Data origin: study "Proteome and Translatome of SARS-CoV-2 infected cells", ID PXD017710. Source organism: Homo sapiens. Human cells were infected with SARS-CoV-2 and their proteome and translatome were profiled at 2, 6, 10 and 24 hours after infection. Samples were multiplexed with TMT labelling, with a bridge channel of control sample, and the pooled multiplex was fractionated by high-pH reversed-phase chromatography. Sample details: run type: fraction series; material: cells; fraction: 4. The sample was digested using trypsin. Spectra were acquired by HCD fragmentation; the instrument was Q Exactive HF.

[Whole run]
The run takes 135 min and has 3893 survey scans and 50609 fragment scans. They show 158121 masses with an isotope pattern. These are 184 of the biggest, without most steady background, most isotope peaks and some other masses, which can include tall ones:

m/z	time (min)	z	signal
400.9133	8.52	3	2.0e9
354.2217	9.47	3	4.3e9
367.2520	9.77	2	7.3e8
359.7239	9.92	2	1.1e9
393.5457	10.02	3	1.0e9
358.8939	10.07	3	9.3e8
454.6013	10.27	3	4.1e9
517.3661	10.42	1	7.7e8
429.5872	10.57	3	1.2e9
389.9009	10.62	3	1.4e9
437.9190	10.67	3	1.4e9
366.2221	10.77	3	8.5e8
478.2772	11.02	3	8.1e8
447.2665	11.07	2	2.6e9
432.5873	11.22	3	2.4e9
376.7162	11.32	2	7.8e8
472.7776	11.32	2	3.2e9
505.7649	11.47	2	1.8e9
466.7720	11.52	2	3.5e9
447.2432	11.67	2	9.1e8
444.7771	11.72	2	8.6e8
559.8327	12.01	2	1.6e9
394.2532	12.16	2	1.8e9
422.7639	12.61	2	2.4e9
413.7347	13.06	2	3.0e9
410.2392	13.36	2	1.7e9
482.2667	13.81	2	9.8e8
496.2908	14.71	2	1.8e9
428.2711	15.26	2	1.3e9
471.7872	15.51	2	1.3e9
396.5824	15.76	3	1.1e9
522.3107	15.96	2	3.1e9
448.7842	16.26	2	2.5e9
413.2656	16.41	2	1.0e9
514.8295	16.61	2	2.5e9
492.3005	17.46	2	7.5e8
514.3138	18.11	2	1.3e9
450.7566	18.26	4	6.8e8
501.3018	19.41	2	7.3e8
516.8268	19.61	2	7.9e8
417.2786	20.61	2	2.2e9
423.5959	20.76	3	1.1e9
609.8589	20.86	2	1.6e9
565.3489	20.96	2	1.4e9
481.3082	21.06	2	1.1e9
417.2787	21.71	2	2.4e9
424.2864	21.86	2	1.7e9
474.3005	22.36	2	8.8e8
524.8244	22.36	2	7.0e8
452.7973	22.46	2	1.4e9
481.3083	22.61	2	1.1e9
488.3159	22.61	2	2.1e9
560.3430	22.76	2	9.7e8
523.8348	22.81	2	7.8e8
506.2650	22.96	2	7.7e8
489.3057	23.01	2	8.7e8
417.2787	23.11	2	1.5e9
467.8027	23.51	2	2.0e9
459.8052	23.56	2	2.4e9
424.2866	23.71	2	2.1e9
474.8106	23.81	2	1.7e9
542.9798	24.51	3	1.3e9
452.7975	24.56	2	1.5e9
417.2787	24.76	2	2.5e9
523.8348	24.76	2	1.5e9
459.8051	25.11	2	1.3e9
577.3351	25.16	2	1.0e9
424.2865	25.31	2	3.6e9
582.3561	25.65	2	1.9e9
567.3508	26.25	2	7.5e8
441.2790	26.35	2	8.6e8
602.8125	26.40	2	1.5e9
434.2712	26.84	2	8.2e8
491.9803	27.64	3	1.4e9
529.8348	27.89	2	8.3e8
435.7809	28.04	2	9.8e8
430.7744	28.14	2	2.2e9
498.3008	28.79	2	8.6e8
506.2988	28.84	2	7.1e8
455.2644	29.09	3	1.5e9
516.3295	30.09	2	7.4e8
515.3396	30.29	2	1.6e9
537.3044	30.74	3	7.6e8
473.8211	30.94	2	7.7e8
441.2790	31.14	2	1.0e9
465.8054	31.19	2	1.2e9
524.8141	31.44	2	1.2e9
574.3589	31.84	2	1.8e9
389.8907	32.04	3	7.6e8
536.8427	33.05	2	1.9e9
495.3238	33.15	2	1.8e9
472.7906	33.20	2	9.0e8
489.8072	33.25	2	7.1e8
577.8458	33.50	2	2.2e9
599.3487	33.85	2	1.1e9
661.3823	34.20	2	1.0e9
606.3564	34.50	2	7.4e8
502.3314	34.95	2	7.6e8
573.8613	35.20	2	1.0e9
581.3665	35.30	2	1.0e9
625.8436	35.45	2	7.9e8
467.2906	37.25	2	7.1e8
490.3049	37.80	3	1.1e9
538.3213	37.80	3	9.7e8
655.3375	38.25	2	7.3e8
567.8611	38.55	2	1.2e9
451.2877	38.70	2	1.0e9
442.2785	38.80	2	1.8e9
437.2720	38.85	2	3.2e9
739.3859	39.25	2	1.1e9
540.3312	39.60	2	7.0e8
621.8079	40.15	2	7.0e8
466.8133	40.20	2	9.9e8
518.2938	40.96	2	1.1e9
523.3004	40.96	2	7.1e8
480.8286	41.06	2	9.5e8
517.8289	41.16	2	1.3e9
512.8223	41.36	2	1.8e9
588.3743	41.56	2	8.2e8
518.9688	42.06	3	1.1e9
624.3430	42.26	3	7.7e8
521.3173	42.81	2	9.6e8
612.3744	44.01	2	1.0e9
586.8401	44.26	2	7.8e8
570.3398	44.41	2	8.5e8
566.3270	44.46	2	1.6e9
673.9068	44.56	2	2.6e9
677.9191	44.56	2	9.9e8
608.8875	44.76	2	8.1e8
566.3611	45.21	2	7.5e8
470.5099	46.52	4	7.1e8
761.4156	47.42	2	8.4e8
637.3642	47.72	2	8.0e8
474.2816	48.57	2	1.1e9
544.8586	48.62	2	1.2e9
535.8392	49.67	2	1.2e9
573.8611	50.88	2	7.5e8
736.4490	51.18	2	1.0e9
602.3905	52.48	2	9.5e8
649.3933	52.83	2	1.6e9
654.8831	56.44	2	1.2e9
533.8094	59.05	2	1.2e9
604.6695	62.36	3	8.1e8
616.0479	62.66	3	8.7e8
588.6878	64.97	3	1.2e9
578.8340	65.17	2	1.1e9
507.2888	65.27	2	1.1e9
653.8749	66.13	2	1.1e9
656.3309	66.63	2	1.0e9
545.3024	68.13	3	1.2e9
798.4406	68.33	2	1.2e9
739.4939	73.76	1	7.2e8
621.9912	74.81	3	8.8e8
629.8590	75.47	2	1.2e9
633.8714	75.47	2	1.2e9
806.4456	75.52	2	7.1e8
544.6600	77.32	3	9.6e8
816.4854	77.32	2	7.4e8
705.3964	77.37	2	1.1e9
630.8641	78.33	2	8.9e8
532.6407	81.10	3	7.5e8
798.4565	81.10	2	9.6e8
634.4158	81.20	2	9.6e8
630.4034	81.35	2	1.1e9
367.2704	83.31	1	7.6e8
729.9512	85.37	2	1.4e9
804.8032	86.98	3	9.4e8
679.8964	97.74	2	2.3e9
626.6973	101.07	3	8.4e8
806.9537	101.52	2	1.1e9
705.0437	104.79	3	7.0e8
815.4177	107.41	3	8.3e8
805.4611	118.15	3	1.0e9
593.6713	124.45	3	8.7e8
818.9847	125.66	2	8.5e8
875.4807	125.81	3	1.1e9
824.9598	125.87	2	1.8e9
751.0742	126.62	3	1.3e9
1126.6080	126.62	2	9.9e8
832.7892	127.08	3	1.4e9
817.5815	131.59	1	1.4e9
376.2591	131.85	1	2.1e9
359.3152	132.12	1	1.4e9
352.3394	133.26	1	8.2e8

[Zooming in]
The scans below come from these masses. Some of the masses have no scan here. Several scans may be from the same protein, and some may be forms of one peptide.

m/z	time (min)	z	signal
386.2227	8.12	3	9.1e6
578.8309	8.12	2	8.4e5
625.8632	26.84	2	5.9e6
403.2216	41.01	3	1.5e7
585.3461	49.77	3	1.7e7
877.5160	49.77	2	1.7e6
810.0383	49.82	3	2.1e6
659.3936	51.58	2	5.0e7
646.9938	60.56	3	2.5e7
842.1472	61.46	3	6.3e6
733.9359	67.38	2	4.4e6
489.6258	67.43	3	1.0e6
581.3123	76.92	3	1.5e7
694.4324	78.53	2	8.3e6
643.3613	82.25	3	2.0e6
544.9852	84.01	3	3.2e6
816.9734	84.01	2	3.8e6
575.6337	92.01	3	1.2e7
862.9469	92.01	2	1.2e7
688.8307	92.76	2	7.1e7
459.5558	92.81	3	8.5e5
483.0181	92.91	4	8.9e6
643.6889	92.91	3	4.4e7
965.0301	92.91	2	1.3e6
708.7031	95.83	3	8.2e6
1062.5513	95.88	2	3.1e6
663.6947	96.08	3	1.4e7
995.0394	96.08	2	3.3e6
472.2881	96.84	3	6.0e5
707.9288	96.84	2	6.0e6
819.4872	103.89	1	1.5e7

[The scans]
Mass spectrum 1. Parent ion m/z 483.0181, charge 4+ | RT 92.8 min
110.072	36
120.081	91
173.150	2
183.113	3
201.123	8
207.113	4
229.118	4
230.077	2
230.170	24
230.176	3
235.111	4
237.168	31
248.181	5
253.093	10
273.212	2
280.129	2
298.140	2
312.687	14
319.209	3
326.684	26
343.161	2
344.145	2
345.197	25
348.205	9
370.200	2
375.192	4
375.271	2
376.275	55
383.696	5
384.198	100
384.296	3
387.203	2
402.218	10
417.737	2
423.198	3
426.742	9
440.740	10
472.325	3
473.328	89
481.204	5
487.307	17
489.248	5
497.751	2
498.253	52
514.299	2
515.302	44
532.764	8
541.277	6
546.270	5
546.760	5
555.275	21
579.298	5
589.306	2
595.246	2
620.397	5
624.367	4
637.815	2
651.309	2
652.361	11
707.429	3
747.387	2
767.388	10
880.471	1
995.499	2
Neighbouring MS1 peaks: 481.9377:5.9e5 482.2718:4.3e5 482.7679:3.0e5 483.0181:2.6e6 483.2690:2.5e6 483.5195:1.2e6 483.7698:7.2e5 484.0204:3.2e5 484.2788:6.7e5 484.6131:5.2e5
Potential peptides:
* [TMT6plex]-N[Deamidated]GIHDLDNISFPK[TMT6plex] 0.99
Peak labels: {"110.072": "imm. H", "120.081": "imm. F", "183.113": "int. IS-H2O", "201.123": "int. IS", "229.118": "int. DL", "230.077": "int. DN", "230.170": "intact tag", "237.168": "y2^2+", "253.093": "int. HD", "326.684": "b4^2+", "343.161": "int. LDN", "344.145": "int. DLD", "345.197": "b1", "375.192": "b5-H2O^2+", "376.275": "y1", "384.198": "b5^2+", "402.218": "b2", "423.198": "int. GIHD", "440.740": "b6^2+", "473.328": "y2", "481.204": "int. HDLD", "487.307": "a3", "489.248": "b7-H2O^2+", "498.253": "b7^2+", "515.302": "b3", "546.270": "b8-H2O^2+", "546.760": "b8-NH3^2+", "555.275": "b8^2+", "620.397": "y3", "624.367": "a4", "652.361": "b4", "707.429": "y4", "767.388": "b5", "880.471": "b6", "995.499": "b7"}

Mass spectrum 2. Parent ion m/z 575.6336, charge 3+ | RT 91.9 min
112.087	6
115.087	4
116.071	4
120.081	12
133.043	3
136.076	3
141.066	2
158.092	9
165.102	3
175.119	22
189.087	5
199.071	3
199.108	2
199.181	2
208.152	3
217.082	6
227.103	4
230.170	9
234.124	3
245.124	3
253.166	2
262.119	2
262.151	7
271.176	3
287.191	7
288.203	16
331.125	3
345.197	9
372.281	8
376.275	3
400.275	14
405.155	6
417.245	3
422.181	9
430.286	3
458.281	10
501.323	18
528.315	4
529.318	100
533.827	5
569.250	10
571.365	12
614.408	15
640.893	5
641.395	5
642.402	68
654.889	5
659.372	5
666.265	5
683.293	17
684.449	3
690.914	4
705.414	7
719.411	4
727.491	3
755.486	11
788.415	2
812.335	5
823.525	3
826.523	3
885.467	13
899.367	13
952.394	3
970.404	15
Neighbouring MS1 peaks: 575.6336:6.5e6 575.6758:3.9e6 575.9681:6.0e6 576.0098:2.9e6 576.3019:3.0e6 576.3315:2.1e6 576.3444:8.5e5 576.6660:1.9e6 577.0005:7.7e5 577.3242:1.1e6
Potential peptides:
* [TMT6plex]-GLELIASENFC[Carbamidomethyl]SR 0.99
Peak labels: {"112.087": "imm. R-NH3", "120.081": "imm. F", "133.043": "imm. C(cam)", "158.092": "y1-NH3", "175.119": "y1", "189.087": "int. SE-CO", "199.071": "int. SE-H2O", "217.082": "int. SE", "230.170": "intact tag", "234.124": "int. NF-CO", "245.124": "y2-NH3", "262.119": "int. NF", "262.151": "y2", "287.191": "b1", "331.125": "int. SEN", "372.281": "a2", "400.275": "b2", "405.155": "y3-NH3", "422.181": "y3", "501.323": "a3", "529.318": "b3", "569.250": "y4", "614.408": "a4", "642.402": "b4", "666.265": "y5-NH3", "683.293": "y5", "727.491": "a5", "755.486": "b5", "812.335": "y6", "826.523": "b6", "899.367": "y7", "952.394": "y8-H2O", "970.404": "y8"}
Likely co-fragmented peptide: [TMT6plex]-DILLRPELEELR, charge 3, m/z 575.68; its peaks: y2 288.203, y3 417.245, b2 458.281, b3 571.365, y5 659.372, b4 684.449, y6 788.415, y7 885.467

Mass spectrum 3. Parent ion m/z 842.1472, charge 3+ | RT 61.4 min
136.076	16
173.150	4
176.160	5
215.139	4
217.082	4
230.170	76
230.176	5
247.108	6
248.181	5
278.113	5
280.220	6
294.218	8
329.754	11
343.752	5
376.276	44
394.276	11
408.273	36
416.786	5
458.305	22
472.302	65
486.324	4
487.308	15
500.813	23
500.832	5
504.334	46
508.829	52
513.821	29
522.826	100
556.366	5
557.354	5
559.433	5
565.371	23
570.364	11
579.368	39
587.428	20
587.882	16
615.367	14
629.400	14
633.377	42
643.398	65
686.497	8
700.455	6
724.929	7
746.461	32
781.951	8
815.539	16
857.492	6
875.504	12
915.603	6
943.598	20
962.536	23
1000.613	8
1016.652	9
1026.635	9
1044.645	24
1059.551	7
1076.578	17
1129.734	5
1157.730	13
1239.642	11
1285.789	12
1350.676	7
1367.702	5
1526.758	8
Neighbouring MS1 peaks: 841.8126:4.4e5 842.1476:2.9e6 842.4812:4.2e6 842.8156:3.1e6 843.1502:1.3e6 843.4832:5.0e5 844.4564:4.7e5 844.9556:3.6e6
Potential peptides:
* [TMT6plex]-K[TMT6plex]VEQTIQYNSELEQK[TMT6plex] 0.99
Peak labels: {"136.076": "imm. Y", "215.139": "int. TI", "217.082": "int. SE", "230.170": "intact tag", "278.113": "int. YN", "294.218": "b1^2+", "343.752": "b2^2+", "376.276": "y1", "408.273": "b3^2+", "472.302": "b4^2+", "486.324": "y2-H2O", "487.308": "y2-NH3", "504.334": "y2", "513.821": "b5-H2O^2+", "522.826": "b5^2+", "559.433": "a1", "570.364": "b6-H2O^2+", "579.368": "b6^2+", "587.428": "b1", "615.367": "y3-H2O", "633.377": "y3", "643.398": "b7^2+", "686.497": "b2", "724.929": "b8^2+", "746.461": "y4", "781.951": "b9^2+", "815.539": "b3", "857.492": "y5-H2O", "875.504": "y5", "915.603": "a4", "943.598": "b4", "962.536": "y6", "1016.652": "a5", "1026.635": "b5-H2O", "1044.645": "b5", "1059.551": "y7-NH3", "1076.578": "y7", "1129.734": "a6", "1157.730": "b6", "1239.642": "y8", "1285.789": "b7", "1350.676": "y9-NH3", "1367.702": "y9"}

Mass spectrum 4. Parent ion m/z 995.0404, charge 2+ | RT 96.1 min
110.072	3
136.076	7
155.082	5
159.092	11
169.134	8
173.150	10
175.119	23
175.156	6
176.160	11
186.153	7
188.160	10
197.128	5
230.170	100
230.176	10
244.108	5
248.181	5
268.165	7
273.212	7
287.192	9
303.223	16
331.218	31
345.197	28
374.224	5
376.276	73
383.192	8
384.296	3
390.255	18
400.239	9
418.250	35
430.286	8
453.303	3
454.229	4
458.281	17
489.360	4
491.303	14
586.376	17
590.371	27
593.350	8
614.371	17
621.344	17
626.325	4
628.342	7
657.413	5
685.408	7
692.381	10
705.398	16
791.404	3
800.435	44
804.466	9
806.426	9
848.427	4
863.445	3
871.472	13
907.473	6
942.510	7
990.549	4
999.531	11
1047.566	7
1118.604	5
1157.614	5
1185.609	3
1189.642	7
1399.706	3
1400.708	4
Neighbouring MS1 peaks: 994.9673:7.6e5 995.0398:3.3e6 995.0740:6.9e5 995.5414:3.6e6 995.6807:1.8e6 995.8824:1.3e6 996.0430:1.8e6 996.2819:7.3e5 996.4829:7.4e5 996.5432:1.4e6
Potential peptides:
* [TMT6plex]-TSPVADAAGWVDVDK[TMT6plex] 0.99
Peak labels: {"159.092": "imm. W", "169.134": "int. PV-CO", "197.128": "int. PV", "230.170": "intact tag", "244.108": "int. GW", "268.165": "int. PVA", "303.223": "a1", "331.218": "b1", "376.276": "y1", "383.192": "int. PVAD", "390.255": "a2", "400.239": "b2-H2O", "418.250": "b2", "454.229": "int. PVADA", "491.303": "y2", "586.376": "a4", "590.371": "y3", "614.371": "b4", "657.413": "a5", "685.408": "b5", "705.398": "y4", "800.435": "b6", "804.466": "y5", "871.472": "b7", "942.510": "b8", "990.549": "y6", "999.531": "b9", "1047.566": "y7", "1118.604": "y8", "1157.614": "a10", "1185.609": "b10", "1189.642": "y9", "1399.706": "b12", "1400.708": "b12 isotope"}

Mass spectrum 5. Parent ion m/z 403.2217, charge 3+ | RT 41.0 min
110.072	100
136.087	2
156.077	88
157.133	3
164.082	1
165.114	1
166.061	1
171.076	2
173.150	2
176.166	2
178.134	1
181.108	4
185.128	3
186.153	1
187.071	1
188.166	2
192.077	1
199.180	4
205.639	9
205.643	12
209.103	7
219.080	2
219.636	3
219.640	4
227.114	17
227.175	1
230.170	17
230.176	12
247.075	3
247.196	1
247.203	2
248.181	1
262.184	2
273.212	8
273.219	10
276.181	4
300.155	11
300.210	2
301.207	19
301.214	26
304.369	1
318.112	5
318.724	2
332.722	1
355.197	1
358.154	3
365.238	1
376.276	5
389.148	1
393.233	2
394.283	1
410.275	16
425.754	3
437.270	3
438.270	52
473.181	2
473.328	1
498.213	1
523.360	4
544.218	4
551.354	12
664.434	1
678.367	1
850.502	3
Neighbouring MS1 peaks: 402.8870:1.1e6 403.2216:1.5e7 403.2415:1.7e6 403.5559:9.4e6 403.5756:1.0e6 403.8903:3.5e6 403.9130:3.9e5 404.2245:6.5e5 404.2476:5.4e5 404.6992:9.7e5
Potential peptides:
* [TMT6plex]-AHLLADMAH 0.99
Peak labels: {"110.072": "imm. H", "156.077": "y1", "157.133": "int. LA-CO", "185.128": "int. LA", "187.071": "int. AD", "199.180": "int. LL-CO", "209.103": "y2-H2O", "219.080": "int. DM-CO", "219.636": "b2^2+", "227.114": "y2", "227.175": "int. LL", "230.170": "intact tag", "247.075": "int. DM", "273.212": "a1", "276.181": "b3^2+", "300.155": "int. LAD", "301.207": "b1", "318.112": "int. ADM", "332.722": "b4^2+", "358.154": "y3", "389.148": "int. ADMA", "410.275": "a2", "425.754": "b6^2+", "438.270": "b2", "473.181": "y4", "523.360": "a3", "544.218": "y5", "551.354": "b3", "664.434": "b4", "850.502": "b6"}

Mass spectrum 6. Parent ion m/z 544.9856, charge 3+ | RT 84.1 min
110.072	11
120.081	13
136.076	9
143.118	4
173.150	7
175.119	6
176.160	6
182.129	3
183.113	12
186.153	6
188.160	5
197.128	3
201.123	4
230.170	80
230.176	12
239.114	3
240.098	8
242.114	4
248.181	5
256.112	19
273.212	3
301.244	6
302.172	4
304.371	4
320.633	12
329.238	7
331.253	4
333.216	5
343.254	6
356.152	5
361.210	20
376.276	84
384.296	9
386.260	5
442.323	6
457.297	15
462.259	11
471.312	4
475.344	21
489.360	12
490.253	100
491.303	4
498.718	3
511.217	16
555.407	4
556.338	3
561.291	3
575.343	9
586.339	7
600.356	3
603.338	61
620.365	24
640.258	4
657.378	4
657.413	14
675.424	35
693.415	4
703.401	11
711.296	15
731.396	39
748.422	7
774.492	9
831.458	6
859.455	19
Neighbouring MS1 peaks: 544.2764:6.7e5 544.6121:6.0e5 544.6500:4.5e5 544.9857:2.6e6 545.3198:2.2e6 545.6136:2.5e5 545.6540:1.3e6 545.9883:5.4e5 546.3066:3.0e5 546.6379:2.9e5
Potential peptides:
* [TMT6plex]-MELQQVEGLK[TMT6plex] 0.99
Peak labels: {"230.170": "intact tag", "333.216": "a1", "361.210": "b1", "376.276": "y1", "462.259": "a2", "489.360": "y2", "490.253": "b2", "575.343": "a3", "603.338": "b3", "657.413": "y4-H2O", "675.424": "y4", "703.401": "a4", "731.396": "b4", "774.492": "y5", "831.458": "a5", "859.455": "b5"}

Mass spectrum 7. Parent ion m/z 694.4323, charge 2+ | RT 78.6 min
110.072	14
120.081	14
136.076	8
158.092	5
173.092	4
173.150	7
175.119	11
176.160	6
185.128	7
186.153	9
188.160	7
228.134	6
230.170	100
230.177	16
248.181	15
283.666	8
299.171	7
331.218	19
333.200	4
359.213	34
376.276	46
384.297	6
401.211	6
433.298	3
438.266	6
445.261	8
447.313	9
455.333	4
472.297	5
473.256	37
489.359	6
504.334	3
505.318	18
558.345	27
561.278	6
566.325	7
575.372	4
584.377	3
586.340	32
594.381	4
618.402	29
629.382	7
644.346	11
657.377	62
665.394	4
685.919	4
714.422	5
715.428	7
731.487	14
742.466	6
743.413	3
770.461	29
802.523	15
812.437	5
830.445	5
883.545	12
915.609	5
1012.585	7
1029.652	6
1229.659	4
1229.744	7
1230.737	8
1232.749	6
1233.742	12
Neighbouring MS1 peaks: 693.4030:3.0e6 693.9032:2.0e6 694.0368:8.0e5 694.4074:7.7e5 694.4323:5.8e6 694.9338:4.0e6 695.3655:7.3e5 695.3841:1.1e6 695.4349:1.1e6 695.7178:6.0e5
Potential peptides:
* [TMT6plex]-ENLAILEK[TMT6plex] 0.50
* [TMT6plex]-ENLALLEK[TMT6plex] 0.50
Leucine and isoleucine cannot be told apart here.
Peak labels, taking the likeliest candidate: {"185.128": "int. LA", "228.134": "int. NL", "230.170": "intact tag", "299.171": "int. NLA", "331.218": "a1", "359.213": "b1", "376.276": "y1", "445.261": "a2", "473.256": "b2", "505.318": "y2", "558.345": "a3", "586.340": "b3", "618.402": "y3", "629.382": "a4", "657.377": "b4", "685.919": "precursor-NH3^2+", "731.487": "y4", "742.466": "a5", "770.461": "b5", "802.523": "y5", "883.545": "b6", "915.609": "y6", "1012.585": "b7", "1029.652": "y7"}

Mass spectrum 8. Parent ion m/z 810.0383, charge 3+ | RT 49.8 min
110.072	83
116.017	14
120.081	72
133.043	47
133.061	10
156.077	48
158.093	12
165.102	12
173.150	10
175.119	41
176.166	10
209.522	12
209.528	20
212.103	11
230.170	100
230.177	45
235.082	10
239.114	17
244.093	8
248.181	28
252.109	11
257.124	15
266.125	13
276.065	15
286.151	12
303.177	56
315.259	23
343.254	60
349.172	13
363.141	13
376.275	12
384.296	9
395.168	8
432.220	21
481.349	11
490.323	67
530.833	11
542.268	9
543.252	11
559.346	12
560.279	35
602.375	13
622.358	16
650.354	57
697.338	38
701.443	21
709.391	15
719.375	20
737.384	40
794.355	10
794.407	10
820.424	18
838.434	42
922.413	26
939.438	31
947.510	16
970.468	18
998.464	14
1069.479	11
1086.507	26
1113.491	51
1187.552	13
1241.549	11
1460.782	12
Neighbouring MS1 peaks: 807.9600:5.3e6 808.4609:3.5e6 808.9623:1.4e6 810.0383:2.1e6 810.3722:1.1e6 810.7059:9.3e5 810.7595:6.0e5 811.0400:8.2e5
Potential peptides:
* [TMT6plex]-LFC[Carbamidomethyl]STC[Carbamidomethyl]DQTFQNHQEQR 0.99
Peak labels: {"110.072": "imm. H", "120.081": "imm. F", "133.043": "imm. C(cam)", "158.093": "y1-NH3", "175.119": "y1", "230.170": "intact tag", "244.093": "int. DQ", "252.109": "int. NH", "266.125": "int. HQ", "276.065": "int. C[Carbamidomethyl]D", "286.151": "y2-NH3", "303.177": "y2", "315.259": "a1", "343.254": "b1", "349.172": "y5^2+", "395.168": "int. HQE", "432.220": "y3", "490.323": "b2", "542.268": "y4-H2O", "543.252": "y4-NH3", "560.279": "y4", "622.358": "a3", "650.354": "b3", "697.338": "y5", "709.391": "a4", "719.375": "b4-H2O", "737.384": "b4", "794.355": "y6-NH3", "820.424": "b5-H2O", "838.434": "b5", "922.413": "y7-NH3", "939.438": "y7", "970.468": "a6", "998.464": "b6", "1069.479": "y8-NH3", "1086.507": "y8", "1113.491": "b7", "1187.552": "y9", "1241.549": "b8"}

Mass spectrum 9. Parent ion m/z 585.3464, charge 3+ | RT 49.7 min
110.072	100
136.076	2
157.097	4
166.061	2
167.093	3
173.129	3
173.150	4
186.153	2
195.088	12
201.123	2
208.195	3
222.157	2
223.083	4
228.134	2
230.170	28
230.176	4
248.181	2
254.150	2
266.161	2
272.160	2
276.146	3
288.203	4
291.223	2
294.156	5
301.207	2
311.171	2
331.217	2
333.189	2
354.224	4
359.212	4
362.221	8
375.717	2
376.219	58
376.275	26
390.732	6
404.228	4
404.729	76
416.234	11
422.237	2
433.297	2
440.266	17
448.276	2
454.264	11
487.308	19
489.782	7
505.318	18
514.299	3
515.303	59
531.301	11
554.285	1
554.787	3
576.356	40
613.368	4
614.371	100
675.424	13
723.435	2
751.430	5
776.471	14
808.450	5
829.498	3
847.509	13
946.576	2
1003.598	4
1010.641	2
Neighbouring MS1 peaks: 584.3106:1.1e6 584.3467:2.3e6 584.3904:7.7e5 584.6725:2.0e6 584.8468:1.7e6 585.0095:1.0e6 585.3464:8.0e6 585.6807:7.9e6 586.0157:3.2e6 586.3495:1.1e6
Potential peptides:
* [TMT6plex]-EGVVHGVATVAEK[TMT6plex] 0.99
Peak labels: {"110.072": "imm. H", "157.097": "int. GV", "167.093": "int. HG-CO", "173.129": "int. TV-CO", "195.088": "int. HG", "201.123": "int. TV", "228.134": "int. GVA", "230.170": "intact tag", "254.150": "int. VAT-H2O", "272.160": "int. VAT", "294.156": "int. VHG", "331.217": "a1", "359.212": "b1", "376.219": "b5^2+", "376.275": "y1", "404.729": "b6^2+", "416.234": "b2", "454.264": "b7^2+", "487.308": "a3", "489.782": "b8^2+", "505.318": "y2", "515.303": "b3", "531.301": "b9-H2O^2+", "576.356": "y3", "614.371": "b4", "675.424": "y4", "723.435": "a5", "751.430": "b5", "776.471": "y5", "808.450": "b6", "829.498": "y6-H2O", "847.509": "y6", "946.576": "y7", "1003.598": "y8"}

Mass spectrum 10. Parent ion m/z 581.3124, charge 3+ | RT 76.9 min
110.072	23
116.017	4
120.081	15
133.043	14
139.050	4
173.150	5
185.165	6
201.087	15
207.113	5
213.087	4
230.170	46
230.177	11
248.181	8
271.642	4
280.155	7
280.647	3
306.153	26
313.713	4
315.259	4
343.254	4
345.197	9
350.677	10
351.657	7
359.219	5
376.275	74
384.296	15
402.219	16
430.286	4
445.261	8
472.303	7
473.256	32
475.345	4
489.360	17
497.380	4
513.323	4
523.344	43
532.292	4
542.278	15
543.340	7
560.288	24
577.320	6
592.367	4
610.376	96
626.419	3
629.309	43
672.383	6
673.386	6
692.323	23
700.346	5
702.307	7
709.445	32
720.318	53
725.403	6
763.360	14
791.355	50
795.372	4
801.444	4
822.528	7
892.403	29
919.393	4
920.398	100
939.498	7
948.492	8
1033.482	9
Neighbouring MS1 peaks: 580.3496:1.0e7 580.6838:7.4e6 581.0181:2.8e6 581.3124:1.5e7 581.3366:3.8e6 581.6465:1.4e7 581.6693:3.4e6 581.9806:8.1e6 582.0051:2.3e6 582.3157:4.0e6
Potential peptides:
* [TMT6plex]-DGASC[Carbamidomethyl]AELVSFK[TMT6plex] 0.99
Peak labels: {"120.081": "imm. F", "133.043": "imm. C(cam)", "201.087": "int. AE", "230.170": "intact tag", "345.197": "b1", "376.275": "y1", "402.219": "b2", "445.261": "a3", "473.256": "b3", "523.344": "y2", "532.292": "a4", "542.278": "b4-H2O", "560.288": "b4", "592.367": "y3-H2O", "610.376": "y3", "692.323": "a5", "702.307": "b5-H2O", "709.445": "y4", "720.318": "b5", "763.360": "a6", "791.355": "b6", "822.528": "y5", "892.403": "a7", "920.398": "b7", "1033.482": "b8"}

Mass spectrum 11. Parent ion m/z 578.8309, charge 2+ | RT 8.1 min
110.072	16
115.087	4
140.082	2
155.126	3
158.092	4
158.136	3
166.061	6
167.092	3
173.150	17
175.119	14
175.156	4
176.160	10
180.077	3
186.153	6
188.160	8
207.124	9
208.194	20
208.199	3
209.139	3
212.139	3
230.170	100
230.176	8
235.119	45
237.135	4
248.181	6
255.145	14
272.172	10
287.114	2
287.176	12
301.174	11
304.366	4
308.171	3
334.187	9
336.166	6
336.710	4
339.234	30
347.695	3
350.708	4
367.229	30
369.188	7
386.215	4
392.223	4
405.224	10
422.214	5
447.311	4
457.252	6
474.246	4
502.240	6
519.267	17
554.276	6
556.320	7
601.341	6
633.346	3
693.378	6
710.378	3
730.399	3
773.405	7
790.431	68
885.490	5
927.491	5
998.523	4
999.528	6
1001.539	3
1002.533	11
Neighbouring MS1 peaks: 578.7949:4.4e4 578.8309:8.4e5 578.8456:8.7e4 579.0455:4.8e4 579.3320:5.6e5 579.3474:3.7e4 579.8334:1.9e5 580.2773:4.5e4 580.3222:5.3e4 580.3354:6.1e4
Potential peptides:
* [TMT6plex]-HPHVANPR 0.99
Peak labels: {"110.072": "imm. H", "158.092": "y1-NH3", "175.119": "y1", "230.170": "intact tag", "255.145": "y2-NH3", "272.172": "y2", "308.171": "int. HVA", "334.187": "int. PHV", "339.234": "a1", "350.708": "b4^2+", "367.229": "b1", "369.188": "y3-NH3", "386.215": "y3", "405.224": "int. PHVA", "422.214": "int. HVAN", "457.252": "y4", "519.267": "int. PHVAN", "556.320": "y5", "601.341": "b3", "693.378": "y6", "773.405": "y7-NH3", "790.431": "y7", "885.490": "b6"}

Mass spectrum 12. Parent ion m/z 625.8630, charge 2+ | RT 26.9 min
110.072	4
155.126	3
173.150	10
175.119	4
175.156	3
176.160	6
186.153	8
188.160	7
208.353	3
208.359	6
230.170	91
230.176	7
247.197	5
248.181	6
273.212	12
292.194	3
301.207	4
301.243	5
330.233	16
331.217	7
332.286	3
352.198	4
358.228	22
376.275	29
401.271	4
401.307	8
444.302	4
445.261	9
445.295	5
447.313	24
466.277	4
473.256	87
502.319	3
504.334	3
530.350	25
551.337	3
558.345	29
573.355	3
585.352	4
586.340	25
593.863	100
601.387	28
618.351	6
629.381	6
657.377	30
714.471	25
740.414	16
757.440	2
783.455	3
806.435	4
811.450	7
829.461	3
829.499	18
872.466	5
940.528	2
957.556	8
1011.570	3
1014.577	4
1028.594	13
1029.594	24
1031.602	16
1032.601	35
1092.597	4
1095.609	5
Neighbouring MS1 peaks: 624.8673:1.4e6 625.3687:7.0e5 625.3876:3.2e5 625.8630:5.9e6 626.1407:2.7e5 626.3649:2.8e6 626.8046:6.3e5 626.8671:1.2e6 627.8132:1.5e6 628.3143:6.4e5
Potential peptides:
* [TMT6plex]-QDIAM[Oxidation]AK[TMT6plex] 0.99
Peak labels: {"230.170": "intact tag", "330.233": "a1", "358.228": "b1", "376.275": "y1", "445.261": "a2", "447.313": "y2", "473.256": "b2", "530.350": "y3-CH4SO", "558.345": "a3", "586.340": "b3", "593.863": "precursor-CH4SO^2+", "601.387": "y4-CH4SO", "629.381": "a4", "657.377": "b4", "714.471": "y5-CH4SO", "740.414": "b5-CH4SO", "811.450": "b6-CH4SO", "829.499": "y6-CH4SO"}

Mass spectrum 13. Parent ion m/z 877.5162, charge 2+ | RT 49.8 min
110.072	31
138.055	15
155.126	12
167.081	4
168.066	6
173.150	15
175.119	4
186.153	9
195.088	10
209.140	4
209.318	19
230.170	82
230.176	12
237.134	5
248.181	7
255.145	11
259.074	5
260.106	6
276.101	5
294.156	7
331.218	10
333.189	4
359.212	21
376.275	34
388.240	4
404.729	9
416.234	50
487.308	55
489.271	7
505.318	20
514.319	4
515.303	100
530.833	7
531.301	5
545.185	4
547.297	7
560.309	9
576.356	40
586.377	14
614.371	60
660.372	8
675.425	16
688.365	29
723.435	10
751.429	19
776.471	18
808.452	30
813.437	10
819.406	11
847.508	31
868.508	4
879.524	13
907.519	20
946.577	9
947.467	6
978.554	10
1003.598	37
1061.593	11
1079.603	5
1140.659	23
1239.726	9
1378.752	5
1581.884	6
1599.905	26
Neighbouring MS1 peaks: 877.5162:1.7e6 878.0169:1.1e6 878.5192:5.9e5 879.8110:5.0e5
The same neutral mass as scan 9, at another charge and at about the same time. Shared peaks include scan 9's y1, y2, y3, y4, y5, y6, y7 and y8.
Potential peptides:
* [TMT6plex]-EGVVHGVATVAEK[TMT6plex] 0.99
Peak labels: {"110.072": "imm. H", "195.088": "int. HG", "209.140": "int. VH-CO", "230.170": "intact tag", "237.134": "int. VH", "294.156": "int. VHG", "331.218": "a1", "359.212": "b1", "376.275": "y1", "388.240": "a2", "404.729": "b6^2+", "416.234": "b2", "487.308": "a3", "505.318": "y2", "515.303": "b3", "531.301": "b9-H2O^2+", "576.356": "y3", "586.377": "a4", "614.371": "b4", "675.425": "y4", "723.435": "a5", "751.429": "b5", "776.471": "y5", "808.452": "b6", "847.508": "y6", "868.508": "precursor-H2O^2+", "879.524": "a7", "907.519": "b7", "946.577": "y7", "978.554": "b8", "1003.598": "y8", "1061.593": "b9-H2O", "1079.603": "b9", "1140.659": "y9", "1239.726": "y10", "1378.752": "b12"}

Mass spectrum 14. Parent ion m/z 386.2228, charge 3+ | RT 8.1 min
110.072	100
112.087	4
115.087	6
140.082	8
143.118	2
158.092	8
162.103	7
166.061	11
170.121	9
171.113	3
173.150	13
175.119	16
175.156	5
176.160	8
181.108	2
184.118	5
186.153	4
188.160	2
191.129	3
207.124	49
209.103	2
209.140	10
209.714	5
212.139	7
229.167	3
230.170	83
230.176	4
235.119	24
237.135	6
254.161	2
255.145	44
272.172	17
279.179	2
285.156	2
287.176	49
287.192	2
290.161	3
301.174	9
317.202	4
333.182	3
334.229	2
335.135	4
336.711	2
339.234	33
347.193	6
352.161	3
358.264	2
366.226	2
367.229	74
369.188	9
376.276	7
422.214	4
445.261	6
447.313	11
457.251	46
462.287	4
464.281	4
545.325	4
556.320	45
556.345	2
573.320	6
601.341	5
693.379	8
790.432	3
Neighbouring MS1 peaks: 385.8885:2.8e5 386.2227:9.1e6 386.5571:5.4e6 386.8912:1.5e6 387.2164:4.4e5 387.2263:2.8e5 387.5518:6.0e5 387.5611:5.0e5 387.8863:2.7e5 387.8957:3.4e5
Same neutral mass as scan 11, in a different charge state and at about the same time. The peaks in common include scan 11's b1, b3, y1, y2, y4, y5, y6 and y7.
Potential peptides:
* [TMT6plex]-HPHVANPR 0.99
Peak labels: {"110.072": "imm. H", "112.087": "imm. R-NH3", "143.118": "int. VA-CO", "158.092": "y1-NH3", "171.113": "int. VA", "175.119": "y1", "184.118": "b1^2+", "207.124": "int. PH-CO", "209.140": "int. HV-CO", "230.170": "intact tag", "235.119": "int. PH", "237.135": "int. HV", "254.161": "y2-H2O", "255.145": "y2-NH3", "272.172": "y2", "285.156": "int. VAN", "301.174": "b3^2+", "339.234": "a1", "347.193": "y6^2+", "367.229": "b1", "369.188": "y3-NH3", "422.214": "int. HVAN", "457.251": "y4", "464.281": "b2", "556.320": "y5", "601.341": "b3", "693.379": "y6", "790.432": "y7"}

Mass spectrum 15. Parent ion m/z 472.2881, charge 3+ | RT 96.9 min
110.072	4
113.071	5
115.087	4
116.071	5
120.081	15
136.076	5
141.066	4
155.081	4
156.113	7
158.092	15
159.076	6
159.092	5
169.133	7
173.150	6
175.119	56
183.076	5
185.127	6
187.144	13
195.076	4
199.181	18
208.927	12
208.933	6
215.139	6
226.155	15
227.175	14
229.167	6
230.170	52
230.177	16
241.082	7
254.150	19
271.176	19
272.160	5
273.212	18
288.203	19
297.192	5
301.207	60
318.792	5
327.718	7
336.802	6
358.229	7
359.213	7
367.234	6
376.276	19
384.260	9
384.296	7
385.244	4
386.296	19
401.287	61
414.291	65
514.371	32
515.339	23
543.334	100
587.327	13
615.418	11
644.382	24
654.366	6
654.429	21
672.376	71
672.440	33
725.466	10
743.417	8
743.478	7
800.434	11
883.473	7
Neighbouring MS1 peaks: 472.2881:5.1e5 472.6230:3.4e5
Potential peptides:
* [TMT6plex]-ALEEAGTILLR 0.99
Peak labels: {"141.066": "int. GT-H2O", "158.092": "y1-NH3", "159.076": "int. GT", "175.119": "y1", "187.144": "int. TI-CO", "199.181": "int. IL-CO", "215.139": "int. TI", "227.175": "int. IL", "230.170": "intact tag", "254.150": "int. GTI-H2O", "271.176": "y2-NH3", "272.160": "int. GTI", "273.212": "a1", "288.203": "y2", "301.207": "b1", "327.718": "y6-H2O^2+", "384.260": "y3-NH3", "385.244": "int. GTIL", "386.296": "a2", "401.287": "y3", "414.291": "b2", "514.371": "y4", "515.339": "a3", "543.334": "b3", "615.418": "y5", "644.382": "a4", "654.366": "b4-H2O", "654.429": "y6-H2O", "672.376": "b4", "672.440": "y6", "725.466": "y7-H2O", "743.417": "b5", "743.478": "y7", "800.434": "b6", "883.473": "b7-H2O"}

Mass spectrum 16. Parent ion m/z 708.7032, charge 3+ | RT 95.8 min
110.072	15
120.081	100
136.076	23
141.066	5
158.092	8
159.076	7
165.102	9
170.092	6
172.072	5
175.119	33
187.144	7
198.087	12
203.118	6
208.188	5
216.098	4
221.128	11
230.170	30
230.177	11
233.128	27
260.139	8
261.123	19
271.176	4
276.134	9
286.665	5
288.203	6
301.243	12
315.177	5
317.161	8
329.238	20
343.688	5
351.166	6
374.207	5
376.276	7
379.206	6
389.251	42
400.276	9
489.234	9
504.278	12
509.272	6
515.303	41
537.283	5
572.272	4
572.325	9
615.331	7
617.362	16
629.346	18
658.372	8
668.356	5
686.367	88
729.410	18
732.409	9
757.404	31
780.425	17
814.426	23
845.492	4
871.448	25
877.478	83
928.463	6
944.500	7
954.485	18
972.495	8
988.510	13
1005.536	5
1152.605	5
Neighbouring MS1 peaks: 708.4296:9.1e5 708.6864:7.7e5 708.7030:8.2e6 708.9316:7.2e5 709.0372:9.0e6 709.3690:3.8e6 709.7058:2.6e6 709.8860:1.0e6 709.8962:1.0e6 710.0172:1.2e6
Potential peptides:
* [TMT6plex]-VADGGGAGGTFQPYLDTLR 0.99
Peak labels: {"120.081": "imm. F", "136.076": "imm. Y", "141.066": "int. GT-H2O", "158.092": "y1-NH3", "159.076": "int. GT", "172.072": "int. GGG", "175.119": "y1", "198.087": "int. GGT-H2O", "216.098": "int. GGT", "230.170": "intact tag", "233.128": "int. PY-CO", "261.123": "int. PY", "271.176": "y2-NH3", "276.134": "int. FQ", "288.203": "y2", "301.243": "a1", "329.238": "b1", "374.207": "int. PYL", "389.251": "y3", "400.276": "b2", "489.234": "int. PYLD", "504.278": "y4", "515.303": "b3", "572.325": "b4", "617.362": "y5", "629.346": "b5", "658.372": "a6", "668.356": "b6-H2O", "686.367": "b6", "729.410": "a7", "757.404": "b7", "780.425": "y6", "814.426": "b8", "871.448": "b9", "877.478": "y7", "944.500": "a10", "954.485": "b10-H2O", "972.495": "b10", "988.510": "y8-NH3", "1005.536": "y8", "1152.605": "y9"}

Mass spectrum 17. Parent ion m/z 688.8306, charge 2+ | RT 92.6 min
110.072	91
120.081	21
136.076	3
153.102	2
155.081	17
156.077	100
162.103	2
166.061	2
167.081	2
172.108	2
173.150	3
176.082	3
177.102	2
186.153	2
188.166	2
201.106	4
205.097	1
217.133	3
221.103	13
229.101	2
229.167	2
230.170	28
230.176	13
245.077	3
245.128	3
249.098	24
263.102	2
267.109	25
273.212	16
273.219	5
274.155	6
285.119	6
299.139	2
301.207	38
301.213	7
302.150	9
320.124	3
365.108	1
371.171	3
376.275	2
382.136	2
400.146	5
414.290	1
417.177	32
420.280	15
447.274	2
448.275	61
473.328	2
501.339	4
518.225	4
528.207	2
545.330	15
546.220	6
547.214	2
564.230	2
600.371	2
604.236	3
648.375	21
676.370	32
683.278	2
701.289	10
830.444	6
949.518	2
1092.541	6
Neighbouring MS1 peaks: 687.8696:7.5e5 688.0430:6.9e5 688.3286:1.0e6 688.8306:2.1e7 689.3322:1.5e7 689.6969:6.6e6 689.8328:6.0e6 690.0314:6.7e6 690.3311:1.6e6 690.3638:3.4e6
Potential peptides:
* [TMT6plex]-AFPMPGFDEH 0.99
Peak labels: {"110.072": "imm. H", "120.081": "imm. F", "155.081": "int. PG", "156.077": "y1", "177.102": "int. GF-CO", "201.106": "int. PM-CO", "205.097": "int. GF", "217.133": "int. FP-CO", "229.101": "int. PM", "230.170": "intact tag", "245.077": "int. DE", "245.128": "int. FP", "263.102": "int. FD", "267.109": "y2-H2O", "273.212": "a1", "285.119": "y2", "301.207": "b1", "302.150": "int. PGF", "320.124": "int. GFD", "382.136": "y3-H2O", "400.146": "y3", "417.177": "int. PGFD", "420.280": "a2", "448.275": "b2", "545.330": "b3", "546.220": "int. PGFDE", "547.214": "y4", "604.236": "y5", "648.375": "a4", "676.370": "b4", "683.278": "y6-H2O", "701.289": "y6", "830.444": "b6", "1092.541": "b8"}

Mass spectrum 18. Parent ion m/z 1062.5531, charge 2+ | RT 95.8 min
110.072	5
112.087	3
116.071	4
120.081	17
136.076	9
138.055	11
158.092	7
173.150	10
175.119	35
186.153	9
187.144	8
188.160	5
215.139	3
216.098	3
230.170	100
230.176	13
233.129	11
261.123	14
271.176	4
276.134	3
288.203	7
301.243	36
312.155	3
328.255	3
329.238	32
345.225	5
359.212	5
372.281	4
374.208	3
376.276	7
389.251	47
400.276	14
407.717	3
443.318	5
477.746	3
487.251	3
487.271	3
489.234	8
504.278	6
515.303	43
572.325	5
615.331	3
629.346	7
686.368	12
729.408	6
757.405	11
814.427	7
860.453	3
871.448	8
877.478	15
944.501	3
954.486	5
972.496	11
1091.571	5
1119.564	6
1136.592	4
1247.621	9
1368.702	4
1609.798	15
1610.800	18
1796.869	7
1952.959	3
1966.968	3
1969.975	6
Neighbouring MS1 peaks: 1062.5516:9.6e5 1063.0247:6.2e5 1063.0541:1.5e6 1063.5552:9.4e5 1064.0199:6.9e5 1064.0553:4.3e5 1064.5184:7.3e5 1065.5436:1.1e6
The same neutral mass as scan 16, at another charge and at about the same time. The peaks in common include scan 16's b8, b9, b10, y1, y2, y3, y4 and y7.
Potential peptides:
* [TMT6plex]-VADGGGAGGTFQPYLDTLR 0.99
Peak labels: {"112.087": "imm. R-NH3", "120.081": "imm. F", "136.076": "imm. Y", "158.092": "y1-NH3", "175.119": "y1", "187.144": "int. TL-CO", "215.139": "int. TL", "216.098": "int. GGT", "230.170": "intact tag", "233.129": "int. PY-CO", "261.123": "int. PY", "271.176": "y2-NH3", "276.134": "int. FQ", "288.203": "y2", "301.243": "a1", "329.238": "b1", "372.281": "a2", "374.208": "int. PYL", "389.251": "y3", "400.276": "b2", "487.251": "y4-NH3", "489.234": "int. PYLD", "504.278": "y4", "515.303": "b3", "572.325": "b4", "629.346": "b5", "686.368": "b6", "729.408": "a7", "757.405": "b7", "814.427": "b8", "860.453": "y7-NH3", "871.448": "b9", "877.478": "y7", "944.501": "a10", "954.486": "b10-H2O", "972.496": "b10", "1091.571": "a11", "1119.564": "b11", "1247.621": "b12", "1609.798": "y16", "1610.800": "y16 isotope"}

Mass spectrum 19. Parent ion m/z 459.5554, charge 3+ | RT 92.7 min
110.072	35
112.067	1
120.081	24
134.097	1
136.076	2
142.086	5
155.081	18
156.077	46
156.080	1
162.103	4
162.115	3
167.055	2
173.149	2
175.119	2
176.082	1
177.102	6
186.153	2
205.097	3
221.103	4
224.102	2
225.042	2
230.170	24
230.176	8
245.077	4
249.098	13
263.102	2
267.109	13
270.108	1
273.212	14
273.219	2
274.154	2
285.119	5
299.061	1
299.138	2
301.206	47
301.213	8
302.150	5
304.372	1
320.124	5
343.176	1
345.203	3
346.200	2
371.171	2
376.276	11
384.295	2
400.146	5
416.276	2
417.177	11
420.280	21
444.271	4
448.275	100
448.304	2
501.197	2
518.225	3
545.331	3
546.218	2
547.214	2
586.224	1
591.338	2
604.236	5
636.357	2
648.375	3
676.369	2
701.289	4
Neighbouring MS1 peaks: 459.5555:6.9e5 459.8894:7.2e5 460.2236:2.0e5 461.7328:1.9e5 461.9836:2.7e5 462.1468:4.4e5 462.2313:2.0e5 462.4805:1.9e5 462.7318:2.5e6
Same neutral mass as scan 17, at another charge and at about the same time. The peaks in common include that scan's b3, b4, y1, y2, y3, y4, y5 and y6.
Potential peptides:
* [TMT6plex]-AFPMPGFDEH 0.99
Peak labels: {"110.072": "imm. H", "120.081": "imm. F", "155.081": "int. PG", "156.077": "y1", "177.102": "int. GF-CO", "205.097": "int. GF", "230.170": "intact tag", "245.077": "int. DE", "263.102": "int. FD", "267.109": "y2-H2O", "273.212": "a1", "285.119": "y2", "301.206": "b1", "302.150": "int. PGF", "320.124": "int. GFD", "400.146": "y3", "417.177": "int. PGFD", "420.280": "a2", "448.275": "b2", "545.331": "b3", "546.218": "int. PGFDE", "547.214": "y4", "586.224": "y5-H2O", "604.236": "y5", "648.375": "a4", "676.369": "b4", "701.289": "y6"}

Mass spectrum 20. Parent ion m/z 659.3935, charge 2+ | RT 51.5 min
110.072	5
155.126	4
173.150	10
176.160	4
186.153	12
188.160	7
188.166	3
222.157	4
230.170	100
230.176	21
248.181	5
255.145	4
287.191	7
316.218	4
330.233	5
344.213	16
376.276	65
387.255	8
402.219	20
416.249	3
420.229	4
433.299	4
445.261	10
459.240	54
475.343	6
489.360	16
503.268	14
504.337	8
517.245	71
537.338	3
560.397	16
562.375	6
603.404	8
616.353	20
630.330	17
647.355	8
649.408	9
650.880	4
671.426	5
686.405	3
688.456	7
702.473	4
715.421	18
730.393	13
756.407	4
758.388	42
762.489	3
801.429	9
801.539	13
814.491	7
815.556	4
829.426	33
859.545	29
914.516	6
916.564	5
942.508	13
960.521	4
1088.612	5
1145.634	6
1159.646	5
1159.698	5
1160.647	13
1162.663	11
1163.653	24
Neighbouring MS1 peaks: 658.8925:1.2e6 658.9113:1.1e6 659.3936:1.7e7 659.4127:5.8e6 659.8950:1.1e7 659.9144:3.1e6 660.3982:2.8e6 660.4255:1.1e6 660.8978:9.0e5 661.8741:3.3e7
Potential peptides:
* [TMT6plex]-NDPLSSVK[TMT6plex] 0.98
Peak labels: {"230.170": "intact tag", "316.218": "a1", "344.213": "b1", "376.276": "y1", "459.240": "b2", "475.343": "y2", "562.375": "y3", "649.408": "y4", "650.880": "precursor-NH3^2+", "756.407": "b5", "762.489": "y5", "859.545": "y6", "914.516": "a7", "942.508": "b7"}
Likely co-fragmented peptide: [TMT6plex]-GDDLQAIK[TMT6plex], charge 2, m/z 659.39; its peaks: b2 402.219, y2 489.360, b3 517.245, y3 560.397, b4 630.330, y4 688.456, b5 758.388, y5 801.539, b6 829.426, y6 916.564

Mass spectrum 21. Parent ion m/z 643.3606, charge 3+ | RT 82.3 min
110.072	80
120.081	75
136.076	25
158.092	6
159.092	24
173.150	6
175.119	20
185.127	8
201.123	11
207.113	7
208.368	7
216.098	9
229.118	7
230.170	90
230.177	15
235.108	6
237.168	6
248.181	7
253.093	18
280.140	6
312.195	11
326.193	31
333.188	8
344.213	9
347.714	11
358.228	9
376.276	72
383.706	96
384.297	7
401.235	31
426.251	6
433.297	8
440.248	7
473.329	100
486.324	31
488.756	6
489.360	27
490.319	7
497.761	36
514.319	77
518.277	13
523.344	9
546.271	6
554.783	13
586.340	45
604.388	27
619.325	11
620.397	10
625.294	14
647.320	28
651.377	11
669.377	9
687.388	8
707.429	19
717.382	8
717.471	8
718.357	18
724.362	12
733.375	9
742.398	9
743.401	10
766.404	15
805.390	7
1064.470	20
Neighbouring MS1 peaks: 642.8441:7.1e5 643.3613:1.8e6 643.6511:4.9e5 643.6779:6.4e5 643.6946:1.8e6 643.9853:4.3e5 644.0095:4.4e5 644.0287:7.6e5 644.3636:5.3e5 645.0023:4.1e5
Relative to scan 1, the neutral mass is about 0.98 Da lighter. The peaks in common include that scan's y1, y2, y2^2+, y3 and y4. Moved by the same mass, divided by the ion's charge: scan 1's b1 to 344.213, b2 to 401.235, b3 to 514.319, b4 to 651.377, b4^2+ to 326.193.
Potential peptides:
* [TMT6plex]-NGIHDLDNISFPK[TMT6plex] 0.99
Peak labels: {"110.072": "imm. H", "120.081": "imm. F", "201.123": "int. IS", "207.113": "int. SF-CO", "229.118": "int. DL", "230.170": "intact tag", "235.108": "int. SF", "237.168": "y2^2+", "253.093": "int. HD", "326.193": "b4^2+", "344.213": "b1", "376.276": "y1", "383.706": "b5^2+", "401.235": "b2", "440.248": "b6^2+", "473.329": "y2", "486.324": "a3", "488.756": "b7-H2O^2+", "497.761": "b7^2+", "514.319": "b3", "546.271": "b8-NH3^2+", "554.783": "b8^2+", "620.397": "y3", "651.377": "b4", "707.429": "y4", "766.404": "b5"}

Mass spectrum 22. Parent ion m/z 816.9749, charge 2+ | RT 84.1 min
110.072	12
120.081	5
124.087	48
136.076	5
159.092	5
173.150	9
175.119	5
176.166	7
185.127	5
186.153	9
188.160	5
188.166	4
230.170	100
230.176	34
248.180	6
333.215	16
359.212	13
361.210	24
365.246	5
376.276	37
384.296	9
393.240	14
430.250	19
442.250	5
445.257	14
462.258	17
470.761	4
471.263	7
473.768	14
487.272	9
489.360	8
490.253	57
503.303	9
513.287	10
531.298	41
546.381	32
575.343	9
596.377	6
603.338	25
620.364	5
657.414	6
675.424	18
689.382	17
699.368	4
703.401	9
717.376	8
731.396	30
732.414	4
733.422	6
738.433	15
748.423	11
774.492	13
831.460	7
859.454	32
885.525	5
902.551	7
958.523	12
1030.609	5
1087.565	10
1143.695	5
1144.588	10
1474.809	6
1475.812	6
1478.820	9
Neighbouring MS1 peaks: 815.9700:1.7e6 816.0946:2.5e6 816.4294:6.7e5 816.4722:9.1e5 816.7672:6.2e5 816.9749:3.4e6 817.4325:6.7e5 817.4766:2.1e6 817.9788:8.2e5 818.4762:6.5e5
The same neutral mass as scan 6, at another charge and at about the same time. The peaks in common include that scan's b2, b3, b4, b5, y1, y2, y4 and y5.
Potential peptides:
* [TMT6plex]-MELQQVEGLK[TMT6plex] 0.99
Peak labels: {"230.170": "intact tag", "333.215": "a1", "361.210": "b1", "376.276": "y1", "462.258": "a2", "489.360": "y2", "490.253": "b2", "546.381": "y3", "575.343": "a3", "603.338": "b3", "657.414": "y4-H2O", "675.424": "y4", "703.401": "a4", "731.396": "b4", "774.492": "y5", "831.460": "a5", "859.454": "b5", "885.525": "y6-NH3", "902.551": "y6", "958.523": "b6", "1030.609": "y7", "1087.565": "b7", "1143.695": "y8", "1144.588": "b8"}

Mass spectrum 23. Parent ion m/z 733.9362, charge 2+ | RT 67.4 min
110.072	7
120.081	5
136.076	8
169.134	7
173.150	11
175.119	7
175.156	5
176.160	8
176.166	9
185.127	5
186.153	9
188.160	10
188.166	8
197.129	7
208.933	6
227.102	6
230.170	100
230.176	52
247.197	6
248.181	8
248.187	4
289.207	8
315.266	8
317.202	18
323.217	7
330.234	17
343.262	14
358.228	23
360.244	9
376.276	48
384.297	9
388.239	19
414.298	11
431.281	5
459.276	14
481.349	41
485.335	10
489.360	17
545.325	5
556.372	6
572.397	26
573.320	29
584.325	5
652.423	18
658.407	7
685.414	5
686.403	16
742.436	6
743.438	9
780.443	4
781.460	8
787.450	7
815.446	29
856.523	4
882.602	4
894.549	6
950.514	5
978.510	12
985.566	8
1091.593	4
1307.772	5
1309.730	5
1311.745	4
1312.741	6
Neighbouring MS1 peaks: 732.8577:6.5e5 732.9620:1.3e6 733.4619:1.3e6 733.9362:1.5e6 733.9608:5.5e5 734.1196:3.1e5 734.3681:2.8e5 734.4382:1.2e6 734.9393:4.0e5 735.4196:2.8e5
Potential peptides:
* [TMT6plex]-SAANLEYLK[TMT6plex] 0.99
Peak labels: {"136.076": "imm. Y", "230.170": "intact tag", "289.207": "a1", "317.202": "b1", "360.244": "a2", "376.276": "y1", "388.239": "b2", "431.281": "a3", "459.276": "b3", "489.360": "y2", "545.325": "a4", "573.320": "b4", "652.423": "y3", "658.407": "a5", "686.403": "b5", "781.460": "y4", "787.450": "a6", "815.446": "b6", "894.549": "y5", "950.514": "a7", "978.510": "b7", "1091.593": "b8"}

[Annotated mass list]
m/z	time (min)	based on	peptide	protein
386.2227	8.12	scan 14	[TMT6plex]-HPHVANPR	PCID2
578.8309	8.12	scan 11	[TMT6plex]-HPHVANPR	PCID2
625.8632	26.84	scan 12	[TMT6plex]-QDIAM[Oxidation]AK[TMT6plex]	SRPRB
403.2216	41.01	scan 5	[TMT6plex]-AHLLADMAH	SHMT2
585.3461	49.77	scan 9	[TMT6plex]-EGVVHGVATVAEK[TMT6plex]	SNCA
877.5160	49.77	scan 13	[TMT6plex]-EGVVHGVATVAEK[TMT6plex]	SNCA
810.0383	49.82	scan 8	[TMT6plex]-LFC[Carbamidomethyl]STC[Carbamidomethyl]DQTFQNHQEQR	ANKZF1
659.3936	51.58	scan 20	[TMT6plex]-NDPLSSVK[TMT6plex]	GCC2
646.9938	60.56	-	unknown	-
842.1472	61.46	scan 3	[TMT6plex]-K[TMT6plex]VEQTIQYNSELEQK[TMT6plex]	GCC2
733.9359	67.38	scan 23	[TMT6plex]-SAANLEYLK[TMT6plex]	GCC2 (or a close relative)
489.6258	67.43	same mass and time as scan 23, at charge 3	[TMT6plex]-SAANLEYLK[TMT6plex]	GCC2 (or a close relative)
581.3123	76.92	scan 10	[TMT6plex]-DGASC[Carbamidomethyl]AELVSFK[TMT6plex]	PCID2
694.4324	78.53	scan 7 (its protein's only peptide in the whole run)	[TMT6plex]-ENLAILEK[TMT6plex] (I or L uncertain)	UBE2Q1 (or a close relative) (rests on one peptide)
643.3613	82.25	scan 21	[TMT6plex]-NGIHDLDNISFPK[TMT6plex]	PSMB2
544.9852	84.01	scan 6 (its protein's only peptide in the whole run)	[TMT6plex]-MELQQVEGLK[TMT6plex]	RUFY1 (rests on one peptide)
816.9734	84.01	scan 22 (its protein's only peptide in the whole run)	[TMT6plex]-MELQQVEGLK[TMT6plex]	RUFY1 (rests on one peptide)
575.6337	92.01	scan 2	[TMT6plex]-GLELIASENFC[Carbamidomethyl]SR	SHMT2
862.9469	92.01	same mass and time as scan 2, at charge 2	[TMT6plex]-GLELIASENFC[Carbamidomethyl]SR	SHMT2
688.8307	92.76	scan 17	[TMT6plex]-AFPMPGFDEH	SHMT2
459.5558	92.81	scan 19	[TMT6plex]-AFPMPGFDEH	SHMT2
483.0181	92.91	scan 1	[TMT6plex]-N[Deamidated]GIHDLDNISFPK[TMT6plex]	PSMB2
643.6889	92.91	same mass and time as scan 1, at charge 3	[TMT6plex]-N[Deamidated]GIHDLDNISFPK[TMT6plex]	PSMB2
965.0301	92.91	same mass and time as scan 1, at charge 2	[TMT6plex]-N[Deamidated]GIHDLDNISFPK[TMT6plex]	PSMB2
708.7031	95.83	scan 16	[TMT6plex]-VADGGGAGGTFQPYLDTLR	SRPRB
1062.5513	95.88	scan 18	[TMT6plex]-VADGGGAGGTFQPYLDTLR	SRPRB
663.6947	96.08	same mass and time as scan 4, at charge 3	[TMT6plex]-TSPVADAAGWVDVDK[TMT6plex]	SQOR
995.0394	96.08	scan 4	[TMT6plex]-TSPVADAAGWVDVDK[TMT6plex]	SQOR
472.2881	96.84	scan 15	[TMT6plex]-ALEEAGTILLR	ANKZF1
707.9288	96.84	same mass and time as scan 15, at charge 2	[TMT6plex]-ALEEAGTILLR	ANKZF1
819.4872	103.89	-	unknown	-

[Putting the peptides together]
- Scans 2, 5, 17 and 19: 3 peptides of Serine hydroxymethyltransferase, mitochondrial (SHMT2, P34897). These scans cover residues 70-82, 246-254 and 495-504 of its 504 residues.
- Scans 3, 20 and 23: 3 peptides of GRIP and coiled-coil domain-containing protein 2 (GCC2, Q8IWJ2). These scans cover residues 630-644, 940-947 and 1612-1620 of its 1684 residues. 1 of the peptides could also come from a close relative.
- Scans 8 and 15: 2 peptides of tRNA endonuclease ANKZF1 (ANKZF1, Q9H8Y5). These scans cover residues 72-88 and 287-297 of its 726 residues.
- Scans 10, 11 and 14: 2 peptides of PCI domain-containing protein 2 (PCID2, Q5JVF3). These scans cover residues 21-40 of its 399 residues.
- Scans 12, 16 and 18: 2 peptides of Signal recognition particle receptor subunit beta (SRPRB, Q9Y5M8). These scans cover residues 9-27 and 182-188 of its 271 residues.